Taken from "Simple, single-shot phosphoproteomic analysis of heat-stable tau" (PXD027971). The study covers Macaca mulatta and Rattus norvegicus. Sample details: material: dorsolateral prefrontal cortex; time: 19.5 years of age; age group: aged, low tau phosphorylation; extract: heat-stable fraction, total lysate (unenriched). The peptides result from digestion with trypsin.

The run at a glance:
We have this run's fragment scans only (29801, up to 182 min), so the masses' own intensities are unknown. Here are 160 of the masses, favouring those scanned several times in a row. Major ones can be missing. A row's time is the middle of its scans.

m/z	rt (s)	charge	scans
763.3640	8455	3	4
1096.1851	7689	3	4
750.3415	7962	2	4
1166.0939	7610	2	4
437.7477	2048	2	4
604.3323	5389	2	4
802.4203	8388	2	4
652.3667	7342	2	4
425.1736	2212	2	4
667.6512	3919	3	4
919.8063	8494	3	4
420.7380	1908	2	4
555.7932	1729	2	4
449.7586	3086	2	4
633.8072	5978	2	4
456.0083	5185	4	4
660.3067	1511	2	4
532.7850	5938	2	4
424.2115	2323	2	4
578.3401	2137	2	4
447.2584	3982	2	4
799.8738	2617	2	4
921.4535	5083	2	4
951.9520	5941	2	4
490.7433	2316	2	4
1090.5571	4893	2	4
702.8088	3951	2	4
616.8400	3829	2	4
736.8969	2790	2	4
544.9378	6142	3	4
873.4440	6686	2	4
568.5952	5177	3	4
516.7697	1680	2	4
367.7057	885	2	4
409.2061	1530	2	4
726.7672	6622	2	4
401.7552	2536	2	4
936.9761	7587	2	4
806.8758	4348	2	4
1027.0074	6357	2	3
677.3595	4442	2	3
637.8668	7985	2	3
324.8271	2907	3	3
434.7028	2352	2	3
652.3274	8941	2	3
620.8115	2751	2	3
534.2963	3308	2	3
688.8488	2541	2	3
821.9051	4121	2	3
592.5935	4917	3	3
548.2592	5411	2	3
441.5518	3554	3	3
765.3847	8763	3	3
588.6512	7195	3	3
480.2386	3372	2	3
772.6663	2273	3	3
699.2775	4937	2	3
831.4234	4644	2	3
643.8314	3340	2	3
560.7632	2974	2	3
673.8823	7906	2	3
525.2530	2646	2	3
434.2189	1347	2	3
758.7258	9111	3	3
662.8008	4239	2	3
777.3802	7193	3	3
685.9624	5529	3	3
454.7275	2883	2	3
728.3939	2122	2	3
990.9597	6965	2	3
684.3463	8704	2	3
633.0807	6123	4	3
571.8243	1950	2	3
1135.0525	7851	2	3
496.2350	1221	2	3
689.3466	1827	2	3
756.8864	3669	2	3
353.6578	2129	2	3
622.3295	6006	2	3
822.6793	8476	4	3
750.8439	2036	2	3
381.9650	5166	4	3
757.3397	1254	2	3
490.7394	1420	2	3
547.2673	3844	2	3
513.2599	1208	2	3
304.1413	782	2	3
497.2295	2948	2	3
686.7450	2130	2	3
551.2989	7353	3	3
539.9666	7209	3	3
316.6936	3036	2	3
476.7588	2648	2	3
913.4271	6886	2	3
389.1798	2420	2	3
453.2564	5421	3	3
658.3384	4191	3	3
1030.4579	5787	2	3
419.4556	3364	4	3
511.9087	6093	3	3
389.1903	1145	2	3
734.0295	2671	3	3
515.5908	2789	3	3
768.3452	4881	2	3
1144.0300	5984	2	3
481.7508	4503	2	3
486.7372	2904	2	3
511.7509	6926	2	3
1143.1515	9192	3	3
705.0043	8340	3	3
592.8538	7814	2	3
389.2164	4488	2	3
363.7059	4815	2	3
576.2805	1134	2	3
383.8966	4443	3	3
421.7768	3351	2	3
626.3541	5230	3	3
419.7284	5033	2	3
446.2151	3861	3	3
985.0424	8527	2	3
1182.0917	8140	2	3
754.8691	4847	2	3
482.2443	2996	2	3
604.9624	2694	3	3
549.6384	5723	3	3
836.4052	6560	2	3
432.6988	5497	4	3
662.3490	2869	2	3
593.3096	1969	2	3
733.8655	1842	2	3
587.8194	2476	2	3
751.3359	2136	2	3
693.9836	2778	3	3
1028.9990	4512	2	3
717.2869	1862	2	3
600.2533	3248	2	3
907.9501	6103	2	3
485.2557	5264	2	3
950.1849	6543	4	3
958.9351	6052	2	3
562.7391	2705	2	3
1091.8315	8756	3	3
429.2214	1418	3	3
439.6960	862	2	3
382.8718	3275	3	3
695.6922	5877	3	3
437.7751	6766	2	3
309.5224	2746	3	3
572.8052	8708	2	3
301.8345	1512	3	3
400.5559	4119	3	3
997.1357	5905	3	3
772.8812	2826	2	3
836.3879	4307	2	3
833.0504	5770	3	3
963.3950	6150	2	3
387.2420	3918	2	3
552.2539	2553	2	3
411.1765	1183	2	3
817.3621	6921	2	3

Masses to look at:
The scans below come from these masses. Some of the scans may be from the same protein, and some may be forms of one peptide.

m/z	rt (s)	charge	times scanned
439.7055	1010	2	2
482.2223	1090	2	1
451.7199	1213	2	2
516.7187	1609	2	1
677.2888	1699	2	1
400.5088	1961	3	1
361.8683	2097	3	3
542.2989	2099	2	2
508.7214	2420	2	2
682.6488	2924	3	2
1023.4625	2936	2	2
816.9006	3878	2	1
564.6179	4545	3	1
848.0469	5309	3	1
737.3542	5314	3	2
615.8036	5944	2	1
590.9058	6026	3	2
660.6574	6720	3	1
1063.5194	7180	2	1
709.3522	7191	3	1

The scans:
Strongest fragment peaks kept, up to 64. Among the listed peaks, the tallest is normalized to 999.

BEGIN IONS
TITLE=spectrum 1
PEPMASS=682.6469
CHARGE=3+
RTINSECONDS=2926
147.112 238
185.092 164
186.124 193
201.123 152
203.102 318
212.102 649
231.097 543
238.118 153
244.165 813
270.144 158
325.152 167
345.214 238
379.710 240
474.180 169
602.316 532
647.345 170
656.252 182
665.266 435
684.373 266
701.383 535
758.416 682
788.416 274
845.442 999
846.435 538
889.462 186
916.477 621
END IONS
Candidate: TEENVSDGSPNAGSVEQTPK, confident, 99%
Protein: Cyclin-dependent kinase inhibitor 1B (CDKN1B, A0A1D5RC88)
Peak assignments: {"y1": 147.112, "int(SP)": 185.092, "a2": 203.102, "int(PN)": 212.102, "b2": 231.097, "y2": 244.165, "y3": 345.214, "b4": 474.180, "y5": 602.316, "y6": 701.383, "y7": 788.416, "y8": 845.442, "y9": 916.477}

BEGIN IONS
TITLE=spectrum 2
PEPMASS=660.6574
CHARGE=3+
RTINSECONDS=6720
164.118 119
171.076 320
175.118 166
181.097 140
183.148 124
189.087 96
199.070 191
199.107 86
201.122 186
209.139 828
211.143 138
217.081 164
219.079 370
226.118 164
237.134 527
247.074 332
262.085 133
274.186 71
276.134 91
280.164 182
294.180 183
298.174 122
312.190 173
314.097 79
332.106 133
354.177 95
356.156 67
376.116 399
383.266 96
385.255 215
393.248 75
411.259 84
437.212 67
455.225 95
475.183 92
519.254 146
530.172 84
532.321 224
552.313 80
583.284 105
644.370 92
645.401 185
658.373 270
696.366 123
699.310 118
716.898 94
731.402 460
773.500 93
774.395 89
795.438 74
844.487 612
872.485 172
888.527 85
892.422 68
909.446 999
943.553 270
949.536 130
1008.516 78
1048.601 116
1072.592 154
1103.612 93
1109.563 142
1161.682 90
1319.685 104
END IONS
Candidate: ESSEDISETNDKLFPLR, confident, 99%
Protein: Reticulon (EGK_06080, G7NCQ8)
Peak assignments: {"y1": 175.118, "a2": 189.087, "b2-H2O": 199.070, "b2": 217.081, "y3": 385.255, "b5-H2O": 530.172, "y4": 532.321, "y9 2+": 552.313, "y5": 645.401, "y12 2+": 716.898, "y6": 773.500, "y13 2+": 774.395, "y7": 888.527, "y9": 1103.612, "y11": 1319.685}
Probable second peptide in the scan: HVPGGGSVQIVYKPVDLSK, 3+, precursor 660.70. Ions: b2 237.134, y6 658.373, y8 949.536, y9 1048.601, y10 1161.682

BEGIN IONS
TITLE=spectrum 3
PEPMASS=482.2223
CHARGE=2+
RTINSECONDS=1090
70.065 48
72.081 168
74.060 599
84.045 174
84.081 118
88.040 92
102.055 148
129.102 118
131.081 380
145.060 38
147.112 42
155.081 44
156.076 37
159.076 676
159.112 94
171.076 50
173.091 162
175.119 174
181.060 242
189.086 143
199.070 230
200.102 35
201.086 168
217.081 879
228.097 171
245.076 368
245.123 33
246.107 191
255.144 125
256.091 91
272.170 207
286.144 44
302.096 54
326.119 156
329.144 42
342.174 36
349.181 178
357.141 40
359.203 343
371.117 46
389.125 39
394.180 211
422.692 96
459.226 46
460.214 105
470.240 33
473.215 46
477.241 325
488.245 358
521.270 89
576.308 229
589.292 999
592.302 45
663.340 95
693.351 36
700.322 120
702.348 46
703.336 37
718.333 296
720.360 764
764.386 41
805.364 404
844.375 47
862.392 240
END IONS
Candidate: TGSETESPR, confident, 99%
Protein: Fibrinogen alpha chain (FGA, F6UZ60)
Peak assignments: {"imm(P)": 70.065, "a1": 74.060, "imm(E-H2O)": 84.045, "imm(E)": 102.055, "a2": 131.081, "int(GS)": 145.060, "b2": 159.076, "y1": 175.119, "int(SE-CO)": 189.086, "int(SE-H2O)": 199.070, "int(SE)": 217.081, "b3-H2O": 228.097, "b3": 246.107, "y2-NH3": 255.144, "y2": 272.170, "y5-H2O 2+": 286.144, "y3-NH3": 342.174, "b4-H2O": 357.141, "y3": 359.203, "y7-H2O 2+": 394.180, "y8-H2O 2+": 422.692, "y4-H2O": 470.240, "p-H2O 2+": 473.215, "y4": 488.245, "y5": 589.292, "y6-H2O": 700.322, "y6": 718.333, "y7": 805.364, "y8-H2O": 844.375, "y8": 862.392}

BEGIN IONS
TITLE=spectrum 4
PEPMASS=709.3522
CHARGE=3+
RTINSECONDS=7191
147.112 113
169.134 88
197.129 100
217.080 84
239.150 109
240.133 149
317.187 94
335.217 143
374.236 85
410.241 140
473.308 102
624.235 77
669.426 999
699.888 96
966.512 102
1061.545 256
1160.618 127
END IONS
Candidate: TTGLDM(+15.99)SEYNSEIPVVNLK, possible, 60%
Protein: Reticulon (EGK_06080, G7NCQ8), if the peptide is right
Peak assignments: {"y1": 147.112, "int(PV-CO)": 169.134, "int(PV)": 197.129, "int(SE)": 217.080, "y6 2+": 335.217, "y3": 374.236, "int(PVVN)": 410.241, "y4": 473.308, "y6": 669.426}

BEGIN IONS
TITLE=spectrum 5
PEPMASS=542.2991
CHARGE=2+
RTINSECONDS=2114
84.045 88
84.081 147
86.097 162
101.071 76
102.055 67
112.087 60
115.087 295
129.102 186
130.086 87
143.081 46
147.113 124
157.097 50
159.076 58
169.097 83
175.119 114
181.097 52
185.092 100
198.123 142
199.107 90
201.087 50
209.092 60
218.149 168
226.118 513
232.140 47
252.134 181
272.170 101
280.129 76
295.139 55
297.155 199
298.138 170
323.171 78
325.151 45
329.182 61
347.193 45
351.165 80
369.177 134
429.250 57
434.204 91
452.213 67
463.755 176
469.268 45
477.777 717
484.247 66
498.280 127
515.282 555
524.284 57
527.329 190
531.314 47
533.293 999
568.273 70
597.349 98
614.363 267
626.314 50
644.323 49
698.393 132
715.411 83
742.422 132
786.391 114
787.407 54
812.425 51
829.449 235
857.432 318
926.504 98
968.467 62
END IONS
Candidate: EPAATVSRPR, confident, 99%
Protein: Drebrin-like protein (DBNL, A0A1D5QWS7)
Peak assignments: {"imm(E-H2O)": 84.045, "a1": 102.055, "imm(R-NH3)": 112.087, "y1": 175.119, "a2": 199.107, "b2-H2O": 209.092, "y2": 272.170, "b3-H2O": 280.129, "b3": 298.138, "b4-H2O": 351.165, "b4": 369.177, "y8 2+": 429.250, "b5-H2O": 452.213, "y9-NH3 2+": 469.268, "y9 2+": 477.777, "y4-NH3": 498.280, "p-H2O 2+": 533.293, "y5-NH3": 597.349, "y5": 614.363, "y6-NH3": 698.393, "y6": 715.411, "b8": 812.425}

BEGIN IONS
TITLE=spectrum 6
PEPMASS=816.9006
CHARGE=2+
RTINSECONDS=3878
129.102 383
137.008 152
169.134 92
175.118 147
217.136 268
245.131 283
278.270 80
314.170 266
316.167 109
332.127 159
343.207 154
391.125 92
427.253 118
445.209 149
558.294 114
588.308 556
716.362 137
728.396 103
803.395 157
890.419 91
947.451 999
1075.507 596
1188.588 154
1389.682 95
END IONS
Candidate: IMAELQGSSGAPQTSR, confident, 99%
Protein: Sickle tail protein homolog isoform 3 (KIAA1217, I0FTG0)
Peak assignments: {"y1": 175.118, "a2": 217.136, "b2": 245.131, "int(AEL)": 314.170, "b3": 316.167, "int(MAE)": 332.127, "b4": 445.209, "b5": 558.294, "y5": 588.308, "y7": 716.362, "y8": 803.395, "y9": 890.419, "y10": 947.451, "y11": 1075.507, "y12": 1188.588}

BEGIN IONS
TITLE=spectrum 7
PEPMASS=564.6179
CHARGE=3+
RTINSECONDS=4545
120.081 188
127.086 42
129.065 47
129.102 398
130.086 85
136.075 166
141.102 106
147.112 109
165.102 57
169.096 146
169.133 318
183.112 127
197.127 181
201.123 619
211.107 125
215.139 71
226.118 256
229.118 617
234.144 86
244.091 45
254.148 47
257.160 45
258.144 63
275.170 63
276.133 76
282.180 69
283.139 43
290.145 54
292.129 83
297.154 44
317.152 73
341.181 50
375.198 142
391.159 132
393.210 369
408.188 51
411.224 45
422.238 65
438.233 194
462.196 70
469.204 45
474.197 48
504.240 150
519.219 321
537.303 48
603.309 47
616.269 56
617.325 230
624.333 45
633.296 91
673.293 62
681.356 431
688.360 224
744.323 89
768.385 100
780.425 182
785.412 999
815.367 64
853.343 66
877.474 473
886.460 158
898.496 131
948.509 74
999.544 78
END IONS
Candidate: FQDAGPQAPVGSVYQK, confident, 99%
Protein: Drebrin-like protein (DBNL, A0A1D5QWS7)
Peak assignments: {"imm(F)": 120.081, "y1-H2O": 129.102, "y1-NH3": 130.086, "imm(Y)": 136.075, "y1": 147.112, "y3-NH3 2+": 211.107, "int(AGP)": 226.118, "int(DAG)": 244.091, "int(PVG)": 254.148, "y2-H2O": 257.160, "y2-NH3": 258.144, "y2": 275.170, "b2": 276.133, "int(GPQ)": 283.139, "int(PQA)": 297.154, "y6 2+": 341.181, "b3": 391.159, "y3": 438.233, "b4": 462.196, "b5": 519.219, "y4": 537.303, "int(PVGSVY)": 603.309, "b6": 616.269, "y5": 624.333, "y6": 681.356, "b7": 744.323, "y7": 780.425, "b8": 815.367, "y8": 877.474, "y9": 948.509}

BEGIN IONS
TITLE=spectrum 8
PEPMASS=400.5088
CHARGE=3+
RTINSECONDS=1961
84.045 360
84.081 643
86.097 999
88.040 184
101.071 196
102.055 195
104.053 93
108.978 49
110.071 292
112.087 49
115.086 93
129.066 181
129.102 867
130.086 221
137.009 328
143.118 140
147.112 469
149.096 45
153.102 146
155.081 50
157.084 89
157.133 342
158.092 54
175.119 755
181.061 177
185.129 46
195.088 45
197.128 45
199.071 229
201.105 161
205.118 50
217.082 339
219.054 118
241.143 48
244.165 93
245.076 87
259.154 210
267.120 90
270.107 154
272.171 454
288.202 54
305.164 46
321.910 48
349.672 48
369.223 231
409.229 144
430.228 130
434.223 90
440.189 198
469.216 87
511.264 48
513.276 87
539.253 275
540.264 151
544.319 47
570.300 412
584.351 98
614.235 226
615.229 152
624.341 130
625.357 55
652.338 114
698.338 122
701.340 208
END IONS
Candidate: DEQESAMHPR, confident, 99%
Protein: Drebrin-like protein (DBNL, A0A1D5QWS7)
Peak assignments: {"imm(E-H2O)": 84.045, "a1": 88.040, "imm(Q)": 101.071, "imm(E)": 102.055, "imm(M)": 104.053, "imm(H)": 110.071, "imm(R-NH3)": 112.087, "y1-NH3": 158.092, "y1": 175.119, "y3 2+": 205.118, "a2": 217.082, "b2": 245.076, "y2": 272.171, "y6 2+": 349.672, "y3": 409.229, "y8-H2O 2+": 469.216, "y4": 540.264, "y6": 698.338}

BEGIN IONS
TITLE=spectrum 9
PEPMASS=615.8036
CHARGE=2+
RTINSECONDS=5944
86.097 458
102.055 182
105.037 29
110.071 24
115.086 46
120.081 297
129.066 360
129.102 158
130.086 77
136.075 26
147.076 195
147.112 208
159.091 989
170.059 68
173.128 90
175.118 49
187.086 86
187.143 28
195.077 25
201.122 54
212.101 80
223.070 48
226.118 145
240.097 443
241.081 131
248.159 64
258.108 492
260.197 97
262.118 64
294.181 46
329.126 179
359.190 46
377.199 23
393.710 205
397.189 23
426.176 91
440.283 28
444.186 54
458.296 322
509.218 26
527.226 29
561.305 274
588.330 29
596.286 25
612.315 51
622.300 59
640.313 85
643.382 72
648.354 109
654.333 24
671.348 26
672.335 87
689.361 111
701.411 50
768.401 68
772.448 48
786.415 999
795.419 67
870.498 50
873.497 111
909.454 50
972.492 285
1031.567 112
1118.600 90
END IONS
Candidate: SSFNFGTIETK, confident, 99%
Protein: Nuclear pore complex protein Nup153 (NUP153, F6V9A5)
Peak assignments: {"imm(L/I)": 86.097, "imm(E)": 102.055, "imm(F)": 120.081, "y1-H2O": 129.102, "y1-NH3": 130.086, "a2": 147.076, "y1": 147.112, "y2": 248.159, "y3-H2O": 359.190, "y3": 377.199, "y6": 648.354, "y7": 795.419, "y8": 909.454}
Probable second peptide in the scan: ISGTTALQEALK, 2+, precursor 616.35. Ions: b2 201.122, y2 260.197, y5 588.330, y6 701.411, y7 772.448, y8 873.497, b10 972.492, y10 1031.567, y11 1118.600

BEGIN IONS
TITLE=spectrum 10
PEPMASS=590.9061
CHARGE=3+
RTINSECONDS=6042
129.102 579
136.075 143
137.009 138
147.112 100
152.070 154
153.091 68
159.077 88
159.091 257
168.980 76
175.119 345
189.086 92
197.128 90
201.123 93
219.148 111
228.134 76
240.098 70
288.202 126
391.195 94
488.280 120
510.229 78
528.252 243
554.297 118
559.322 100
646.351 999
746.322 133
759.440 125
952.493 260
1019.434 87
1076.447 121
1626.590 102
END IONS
Candidate: ESTDDFGSWSMHTDR, probable, 90%
Protein: Reticulon (EGK_06080, G7NCQ8)
Peak assignments: {"imm(W)": 159.091, "y1": 175.119, "a2": 189.086, "y3": 391.195, "y8 2+": 510.229, "y4": 528.252, "y6": 746.322, "y8": 1019.434, "y9": 1076.447}

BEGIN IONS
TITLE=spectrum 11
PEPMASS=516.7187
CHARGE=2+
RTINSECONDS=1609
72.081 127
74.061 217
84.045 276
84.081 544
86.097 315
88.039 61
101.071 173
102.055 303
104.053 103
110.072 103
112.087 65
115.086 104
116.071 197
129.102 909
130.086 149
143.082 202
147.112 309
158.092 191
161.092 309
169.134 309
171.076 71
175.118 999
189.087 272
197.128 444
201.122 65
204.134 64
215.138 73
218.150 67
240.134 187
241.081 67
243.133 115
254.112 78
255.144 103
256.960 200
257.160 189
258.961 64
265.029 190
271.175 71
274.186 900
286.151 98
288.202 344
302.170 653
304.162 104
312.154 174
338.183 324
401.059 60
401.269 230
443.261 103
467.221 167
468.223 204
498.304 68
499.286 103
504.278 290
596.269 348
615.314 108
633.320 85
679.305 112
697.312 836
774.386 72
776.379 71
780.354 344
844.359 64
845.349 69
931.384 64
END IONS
Candidate: TSM(+15.99)TEEYR, confident, 99%
Protein: Far upstream element-binding protein 2 (KHSRP, F7G3Z1)
Peak assignments: {"a1": 74.061, "imm(E-H2O)": 84.045, "imm(E)": 102.055, "imm(M)": 104.053, "imm(R-NH3)": 112.087, "y1-NH3": 158.092, "a2": 161.092, "b2-H2O": 171.076, "y1": 175.118, "b2": 189.087, "y2": 338.183, "y3": 467.221, "y4": 596.269, "y5-H2O": 679.305, "y5": 697.312, "y6-CH4SO": 780.354, "y6": 844.359, "y7": 931.384}

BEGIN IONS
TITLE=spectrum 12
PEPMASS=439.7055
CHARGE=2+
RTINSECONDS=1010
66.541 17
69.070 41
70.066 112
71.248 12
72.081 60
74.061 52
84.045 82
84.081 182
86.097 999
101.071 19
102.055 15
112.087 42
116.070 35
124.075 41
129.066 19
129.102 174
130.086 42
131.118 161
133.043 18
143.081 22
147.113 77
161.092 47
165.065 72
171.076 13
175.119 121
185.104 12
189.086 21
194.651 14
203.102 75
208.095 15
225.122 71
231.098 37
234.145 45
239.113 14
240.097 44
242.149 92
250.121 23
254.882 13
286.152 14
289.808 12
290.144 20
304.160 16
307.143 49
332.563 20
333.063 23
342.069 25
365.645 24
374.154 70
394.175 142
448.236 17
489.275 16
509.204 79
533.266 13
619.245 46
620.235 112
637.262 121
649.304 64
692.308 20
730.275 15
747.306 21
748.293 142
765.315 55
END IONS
Candidate: IQQDSGCK, confident, 99%
Protein: Far upstream element-binding protein 2 (KHSRP, F7G3Z1)
Peak assignments: {"imm(Q-NH3)": 84.045, "imm(K-NH3)": 84.081, "imm(L/I)": 86.097, "imm(Q)": 101.071, "y1-H2O": 129.102, "y1-NH3": 130.086, "y1": 147.113, "b2-NH3": 225.122, "b2": 242.149, "y2": 250.121, "y3": 307.143, "y7-H2O 2+": 374.154, "y4": 394.175, "y5": 509.204, "y6-H2O": 619.245, "y6-NH3": 620.235, "y6": 637.262, "y7-H2O": 747.306, "y7-NH3": 748.293, "y7": 765.315}

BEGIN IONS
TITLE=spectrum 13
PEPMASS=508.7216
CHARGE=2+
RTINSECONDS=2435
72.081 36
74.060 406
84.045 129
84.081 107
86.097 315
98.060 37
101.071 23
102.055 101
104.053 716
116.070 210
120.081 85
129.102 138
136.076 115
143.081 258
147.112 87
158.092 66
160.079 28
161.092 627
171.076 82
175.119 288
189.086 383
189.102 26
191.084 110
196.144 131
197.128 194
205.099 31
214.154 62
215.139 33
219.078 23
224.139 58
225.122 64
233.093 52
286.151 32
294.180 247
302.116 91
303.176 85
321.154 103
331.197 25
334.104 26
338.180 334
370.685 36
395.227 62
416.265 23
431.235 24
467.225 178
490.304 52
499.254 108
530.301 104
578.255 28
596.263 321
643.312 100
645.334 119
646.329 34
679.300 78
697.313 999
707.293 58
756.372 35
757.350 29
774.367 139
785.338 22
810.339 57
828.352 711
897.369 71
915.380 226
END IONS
Compared with scan 11, the neutral mass is about 15.99 Da lighter. The peaks in common include that scan's b2, y1, y2, y3, y4 and y5. Moved by the same mass: that scan's y6 to 828.352, y7 to 915.380.
Candidate: TSMTEEYR, confident, 99%
Protein: Far upstream element-binding protein 2 (KHSRP, F7G3Z1)
Peak assignments: {"a1": 74.060, "imm(E-H2O)": 84.045, "imm(E)": 102.055, "imm(M)": 104.053, "imm(Y)": 136.076, "y1-NH3": 158.092, "a2": 161.092, "b2-H2O": 171.076, "y1": 175.119, "b2": 189.086, "int(SM-CO)": 191.084, "int(MT-CO)": 205.099, "int(SM)": 219.078, "int(MT)": 233.093, "b3-H2O": 302.116, "y2-NH3": 321.154, "y2": 338.180, "y3": 467.225, "y4-H2O": 578.255, "y4": 596.263, "y5-H2O": 679.300, "y5": 697.313, "y6-H2O": 810.339, "y6": 828.352, "y7-H2O": 897.369, "y7": 915.380}

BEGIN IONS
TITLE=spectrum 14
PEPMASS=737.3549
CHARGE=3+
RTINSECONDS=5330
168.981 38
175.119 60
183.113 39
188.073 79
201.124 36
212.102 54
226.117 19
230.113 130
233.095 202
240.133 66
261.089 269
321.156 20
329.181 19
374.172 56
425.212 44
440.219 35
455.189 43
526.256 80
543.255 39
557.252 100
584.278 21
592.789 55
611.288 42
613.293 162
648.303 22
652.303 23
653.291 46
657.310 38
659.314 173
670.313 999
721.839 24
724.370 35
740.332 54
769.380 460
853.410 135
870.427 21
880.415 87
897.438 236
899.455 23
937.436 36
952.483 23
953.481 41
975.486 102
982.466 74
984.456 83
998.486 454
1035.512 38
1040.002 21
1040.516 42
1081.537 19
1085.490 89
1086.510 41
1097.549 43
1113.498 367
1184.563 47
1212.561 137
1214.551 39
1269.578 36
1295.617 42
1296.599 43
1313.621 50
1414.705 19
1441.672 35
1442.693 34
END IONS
Candidate: MELERPGGNEVTQVGSTSYR, confident, 99%
Protein: Fibrinogen alpha chain (FGA, F6UZ60)
Peak assignments: {"y1": 175.119, "int(VT-H2O)": 183.113, "int(VT)": 201.124, "int(PGG)": 212.102, "int(TQ)": 230.113, "a2": 233.095, "b2": 261.089, "y2-NH3": 321.156, "int(VTQ)": 329.181, "b3": 374.172, "y3": 425.212, "y8-H2O 2+": 440.219, "int(PGGNE)": 455.189, "y4": 526.256, "b10 2+": 557.252, "y5": 613.293, "b12-H2O 2+": 648.303, "y6-H2O": 652.303, "y6-NH3": 653.291, "b12 2+": 657.310, "b5": 659.314, "y6": 670.313, "y7": 769.380, "y8-NH3": 880.415, "y8": 897.438, "y18 2+": 975.486, "b9": 984.456, "y9": 998.486, "y19 2+": 1040.002, "y10": 1097.549, "b10": 1113.498, "a11": 1184.563, "b11": 1212.561, "b12-H2O": 1295.617, "b12-NH3": 1296.599, "b12": 1313.621, "b13": 1441.672}

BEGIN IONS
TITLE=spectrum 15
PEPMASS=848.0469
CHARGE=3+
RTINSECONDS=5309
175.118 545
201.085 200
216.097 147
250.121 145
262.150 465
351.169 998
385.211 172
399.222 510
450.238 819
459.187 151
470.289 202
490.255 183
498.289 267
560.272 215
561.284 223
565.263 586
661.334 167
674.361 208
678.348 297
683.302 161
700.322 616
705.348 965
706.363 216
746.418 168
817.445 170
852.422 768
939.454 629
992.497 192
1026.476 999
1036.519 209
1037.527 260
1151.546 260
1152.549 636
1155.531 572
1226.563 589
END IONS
Candidate: AADSQNIGEGNTSAAESSFSQEVSR, probable, 90%
Protein: Nucleoprotein TPR (TPR, A0A5F7ZP61)
Peak assignments: {"y1": 175.118, "int(AE)": 201.085, "int(SQ)": 216.097, "y2": 262.150, "y4": 490.255, "b7-NH3": 683.302, "b7": 700.322, "y6": 705.348, "y7": 852.422, "y8": 939.454, "y9": 1026.476, "y10": 1155.531, "y11": 1226.563}

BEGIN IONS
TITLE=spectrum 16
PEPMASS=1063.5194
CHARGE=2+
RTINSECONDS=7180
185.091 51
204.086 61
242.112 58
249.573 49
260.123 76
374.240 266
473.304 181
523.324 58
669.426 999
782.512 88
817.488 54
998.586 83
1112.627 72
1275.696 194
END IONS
Candidate: TTGLDM(+15.99)SEYNSEIPVVNLK, probable, 90%
Protein: Reticulon (EGK_06080, G7NCQ8)
Peak assignments: {"b2-H2O": 185.091, "b3-H2O": 242.112, "b3": 260.123, "y3": 374.240, "y4": 473.304, "int(PVVNL)": 523.324, "y6": 669.426, "y7": 782.512, "y9": 998.586, "y10": 1112.627, "y11": 1275.696}

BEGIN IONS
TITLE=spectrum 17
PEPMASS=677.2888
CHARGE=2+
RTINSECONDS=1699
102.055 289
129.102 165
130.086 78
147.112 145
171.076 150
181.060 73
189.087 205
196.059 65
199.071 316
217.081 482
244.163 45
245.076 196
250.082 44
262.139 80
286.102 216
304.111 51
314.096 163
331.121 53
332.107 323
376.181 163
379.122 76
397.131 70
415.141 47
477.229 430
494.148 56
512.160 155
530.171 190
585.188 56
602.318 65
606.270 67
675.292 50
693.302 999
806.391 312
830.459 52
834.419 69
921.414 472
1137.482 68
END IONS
Relative to scan 2, the neutral mass is about 626.39 Da lighter. The peaks in common include scan 2's b2. Shifted by that mass: that scan's y6 to 147.112 (y1 here), y7 to 262.139 (y2 here), y9 to 477.229 (y4 here), y11 to 693.302 (y6 here).
Candidate: ESSEDISETNDK, confident, 99%
Protein: Reticulon (EGK_06080, G7NCQ8)
Peak assignments: {"a1": 102.055, "y1-H2O": 129.102, "y1-NH3": 130.086, "y1": 147.112, "a2": 189.087, "b2-H2O": 199.071, "b2": 217.081, "int(ED)": 245.076, "y2": 262.139, "b3-H2O": 286.102, "b3": 304.111, "int(SED-H2O)": 314.096, "int(TND)": 331.121, "int(SED)": 332.107, "y3": 376.181, "b4-H2O": 415.141, "y4": 477.229, "b5-H2O": 530.171, "y5": 606.270, "y6-H2O": 675.292, "y6": 693.302, "y7": 806.391, "y8": 921.414, "y10": 1137.482}

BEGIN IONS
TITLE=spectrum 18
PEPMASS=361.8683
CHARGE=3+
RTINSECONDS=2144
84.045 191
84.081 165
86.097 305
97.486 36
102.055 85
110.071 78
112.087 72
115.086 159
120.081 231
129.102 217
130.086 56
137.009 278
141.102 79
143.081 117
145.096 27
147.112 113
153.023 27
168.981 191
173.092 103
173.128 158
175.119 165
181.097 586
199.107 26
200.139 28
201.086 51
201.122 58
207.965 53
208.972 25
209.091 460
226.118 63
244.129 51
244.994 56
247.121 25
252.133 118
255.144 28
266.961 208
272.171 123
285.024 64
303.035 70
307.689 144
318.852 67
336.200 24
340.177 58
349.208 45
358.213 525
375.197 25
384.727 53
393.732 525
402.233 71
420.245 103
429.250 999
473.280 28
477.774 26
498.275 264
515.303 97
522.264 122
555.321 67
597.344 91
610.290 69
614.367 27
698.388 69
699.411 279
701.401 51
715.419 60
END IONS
Same neutral mass as scan 5, in a different charge state and at about the same time. Shared peaks include scan 5's y1, y2, y5, y6, y8 2+ and y9 2+.
Candidate: EPAATVSRPR, confident, 99%
Protein: Drebrin-like protein (DBNL, A0A1D5QWS7)
Peak assignments: {"imm(E-H2O)": 84.045, "a1": 102.055, "imm(R-NH3)": 112.087, "int(AA-CO)": 115.086, "int(AA)": 143.081, "int(AT-CO)": 145.096, "int(AT)": 173.092, "int(TV-CO)": 173.128, "y1": 175.119, "a2": 199.107, "int(TV)": 201.122, "b2-H2O": 209.091, "int(AAT-H2O)": 226.118, "int(AAT)": 244.129, "y2-NH3": 255.144, "y2": 272.171, "y5 2+": 307.689, "y9 3+": 318.852, "y6-H2O 2+": 349.208, "y6 2+": 358.213, "y7-H2O 2+": 384.727, "y7 2+": 393.732, "y8-H2O 2+": 420.245, "y8 2+": 429.250, "y9 2+": 477.774, "y4-NH3": 498.275, "y4": 515.303, "y5-NH3": 597.344, "y5": 614.367, "y6-NH3": 698.388, "y6": 715.419}

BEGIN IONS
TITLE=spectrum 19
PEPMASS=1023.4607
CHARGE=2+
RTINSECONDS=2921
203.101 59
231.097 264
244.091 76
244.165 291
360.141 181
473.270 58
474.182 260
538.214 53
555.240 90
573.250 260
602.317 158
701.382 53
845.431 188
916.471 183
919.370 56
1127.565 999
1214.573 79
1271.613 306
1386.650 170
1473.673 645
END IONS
The same neutral mass as scan 1, at another charge and at about the same time. Recurring here: that scan's b2, b4, y2, y5, y6, y8 and y9.
Candidate: TEENVSDGSPNAGSVEQTPK, probable, 90%
Protein: Cyclin-dependent kinase inhibitor 1B (CDKN1B, A0A1D5RC88)
Peak assignments: {"a2": 203.101, "b2": 231.097, "int(EN)": 244.091, "y2": 244.165, "b3": 360.141, "y4": 473.270, "b4": 474.182, "b5-H2O": 555.240, "b5": 573.250, "y5": 602.317, "y6": 701.382, "y8": 845.431, "y9": 916.471, "b9": 919.370, "y11": 1127.565, "y13": 1271.613, "y14": 1386.650, "y15": 1473.673}

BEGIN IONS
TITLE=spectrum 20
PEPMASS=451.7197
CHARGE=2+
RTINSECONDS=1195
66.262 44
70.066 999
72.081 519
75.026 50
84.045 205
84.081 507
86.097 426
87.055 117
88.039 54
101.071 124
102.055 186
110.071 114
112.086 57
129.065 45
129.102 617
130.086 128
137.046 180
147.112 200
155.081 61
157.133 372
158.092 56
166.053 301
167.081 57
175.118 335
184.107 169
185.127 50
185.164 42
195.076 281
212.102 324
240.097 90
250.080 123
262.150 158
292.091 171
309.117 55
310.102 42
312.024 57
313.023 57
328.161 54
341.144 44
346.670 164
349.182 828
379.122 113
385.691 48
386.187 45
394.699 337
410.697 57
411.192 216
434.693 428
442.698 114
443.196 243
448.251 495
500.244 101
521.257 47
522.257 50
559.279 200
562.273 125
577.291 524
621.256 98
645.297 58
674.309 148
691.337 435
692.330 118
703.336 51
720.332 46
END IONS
Candidate: NPNEVSSR, confident, 99%
Protein: Reticulon (EGK_06080, G7NCQ8)
Peak assignments: {"imm(P)": 70.066, "imm(V)": 72.081, "imm(E-H2O)": 84.045, "a1": 87.055, "imm(E)": 102.055, "imm(R-NH3)": 112.086, "y1-NH3": 158.092, "y1": 175.118, "a2": 184.107, "b2-NH3": 195.076, "b2": 212.102, "y2": 262.150, "b3-NH3": 309.117, "int(PNE)": 341.144, "y3": 349.182, "y7-H2O 2+": 385.691, "y7-NH3 2+": 386.187, "y7 2+": 394.699, "y4": 448.251, "y5-H2O": 559.279, "y5": 577.291, "y6-NH3": 674.309, "y6": 691.337}

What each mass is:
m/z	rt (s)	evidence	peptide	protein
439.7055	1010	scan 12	IQQDSGCK	KHSRP
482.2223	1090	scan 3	TGSETESPR	FGA
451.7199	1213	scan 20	NPNEVSSR	Reticulon (G7NCQ8)
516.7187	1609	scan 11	TSM(+15.99)TEEYR	KHSRP
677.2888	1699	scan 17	ESSEDISETNDK	Reticulon (G7NCQ8)
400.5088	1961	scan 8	DEQESAMHPR	DBNL
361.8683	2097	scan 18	EPAATVSRPR	DBNL
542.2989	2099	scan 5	EPAATVSRPR	DBNL
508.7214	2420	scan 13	TSMTEEYR	KHSRP
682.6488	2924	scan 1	TEENVSDGSPNAGSVEQTPK	CDKN1B
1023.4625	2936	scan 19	TEENVSDGSPNAGSVEQTPK	CDKN1B
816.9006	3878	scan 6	IMAELQGSSGAPQTSR	Sickle tail protein homolog isoform 3 (I0FTG0)
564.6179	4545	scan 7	FQDAGPQAPVGSVYQK	DBNL
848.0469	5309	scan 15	AADSQNIGEGNTSAAESSFSQEVSR	TPR
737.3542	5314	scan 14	MELERPGGNEVTQVGSTSYR	FGA
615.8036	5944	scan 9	SSFNFGTIETK	NUP153
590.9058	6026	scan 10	ESTDDFGSWSMHTDR	Reticulon (G7NCQ8)
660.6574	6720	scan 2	ESSEDISETNDKLFPLR	Reticulon (G7NCQ8)
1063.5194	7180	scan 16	TTGLDM(+15.99)SEYNSEIPVVNLK	Reticulon (G7NCQ8)
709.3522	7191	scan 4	TTGLDM(+15.99)SEYNSEIPVVNLK (uncertain)	Reticulon (G7NCQ8), if the peptide is right

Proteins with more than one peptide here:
- Scans 2, 10, 16, 17 and 20: 5 peptides of Reticulon (EGK_06080, G7NCQ8). These scans cover residues 186-193, 267-298 and 362-380 of its 1030 residues. Scan 4 may belong here too.
- Scans 3 and 14: 2 peptides of Fibrinogen alpha chain (FGA, F6UZ60). These scans cover residues 286-314 of its 928 residues.
- Scans 5, 7, 8 and 18: 3 peptides of Drebrin-like protein (DBNL, A0A1D5QWS7). These scans cover residues 149-164, 250-259 and 301-310 of its 388 residues.
- Scans 11, 12 and 13: 2 peptides of Far upstream element-binding protein 2 (KHSRP, F7G3Z1). These scans cover residues 143-150 and 170-177 of its 711 residues.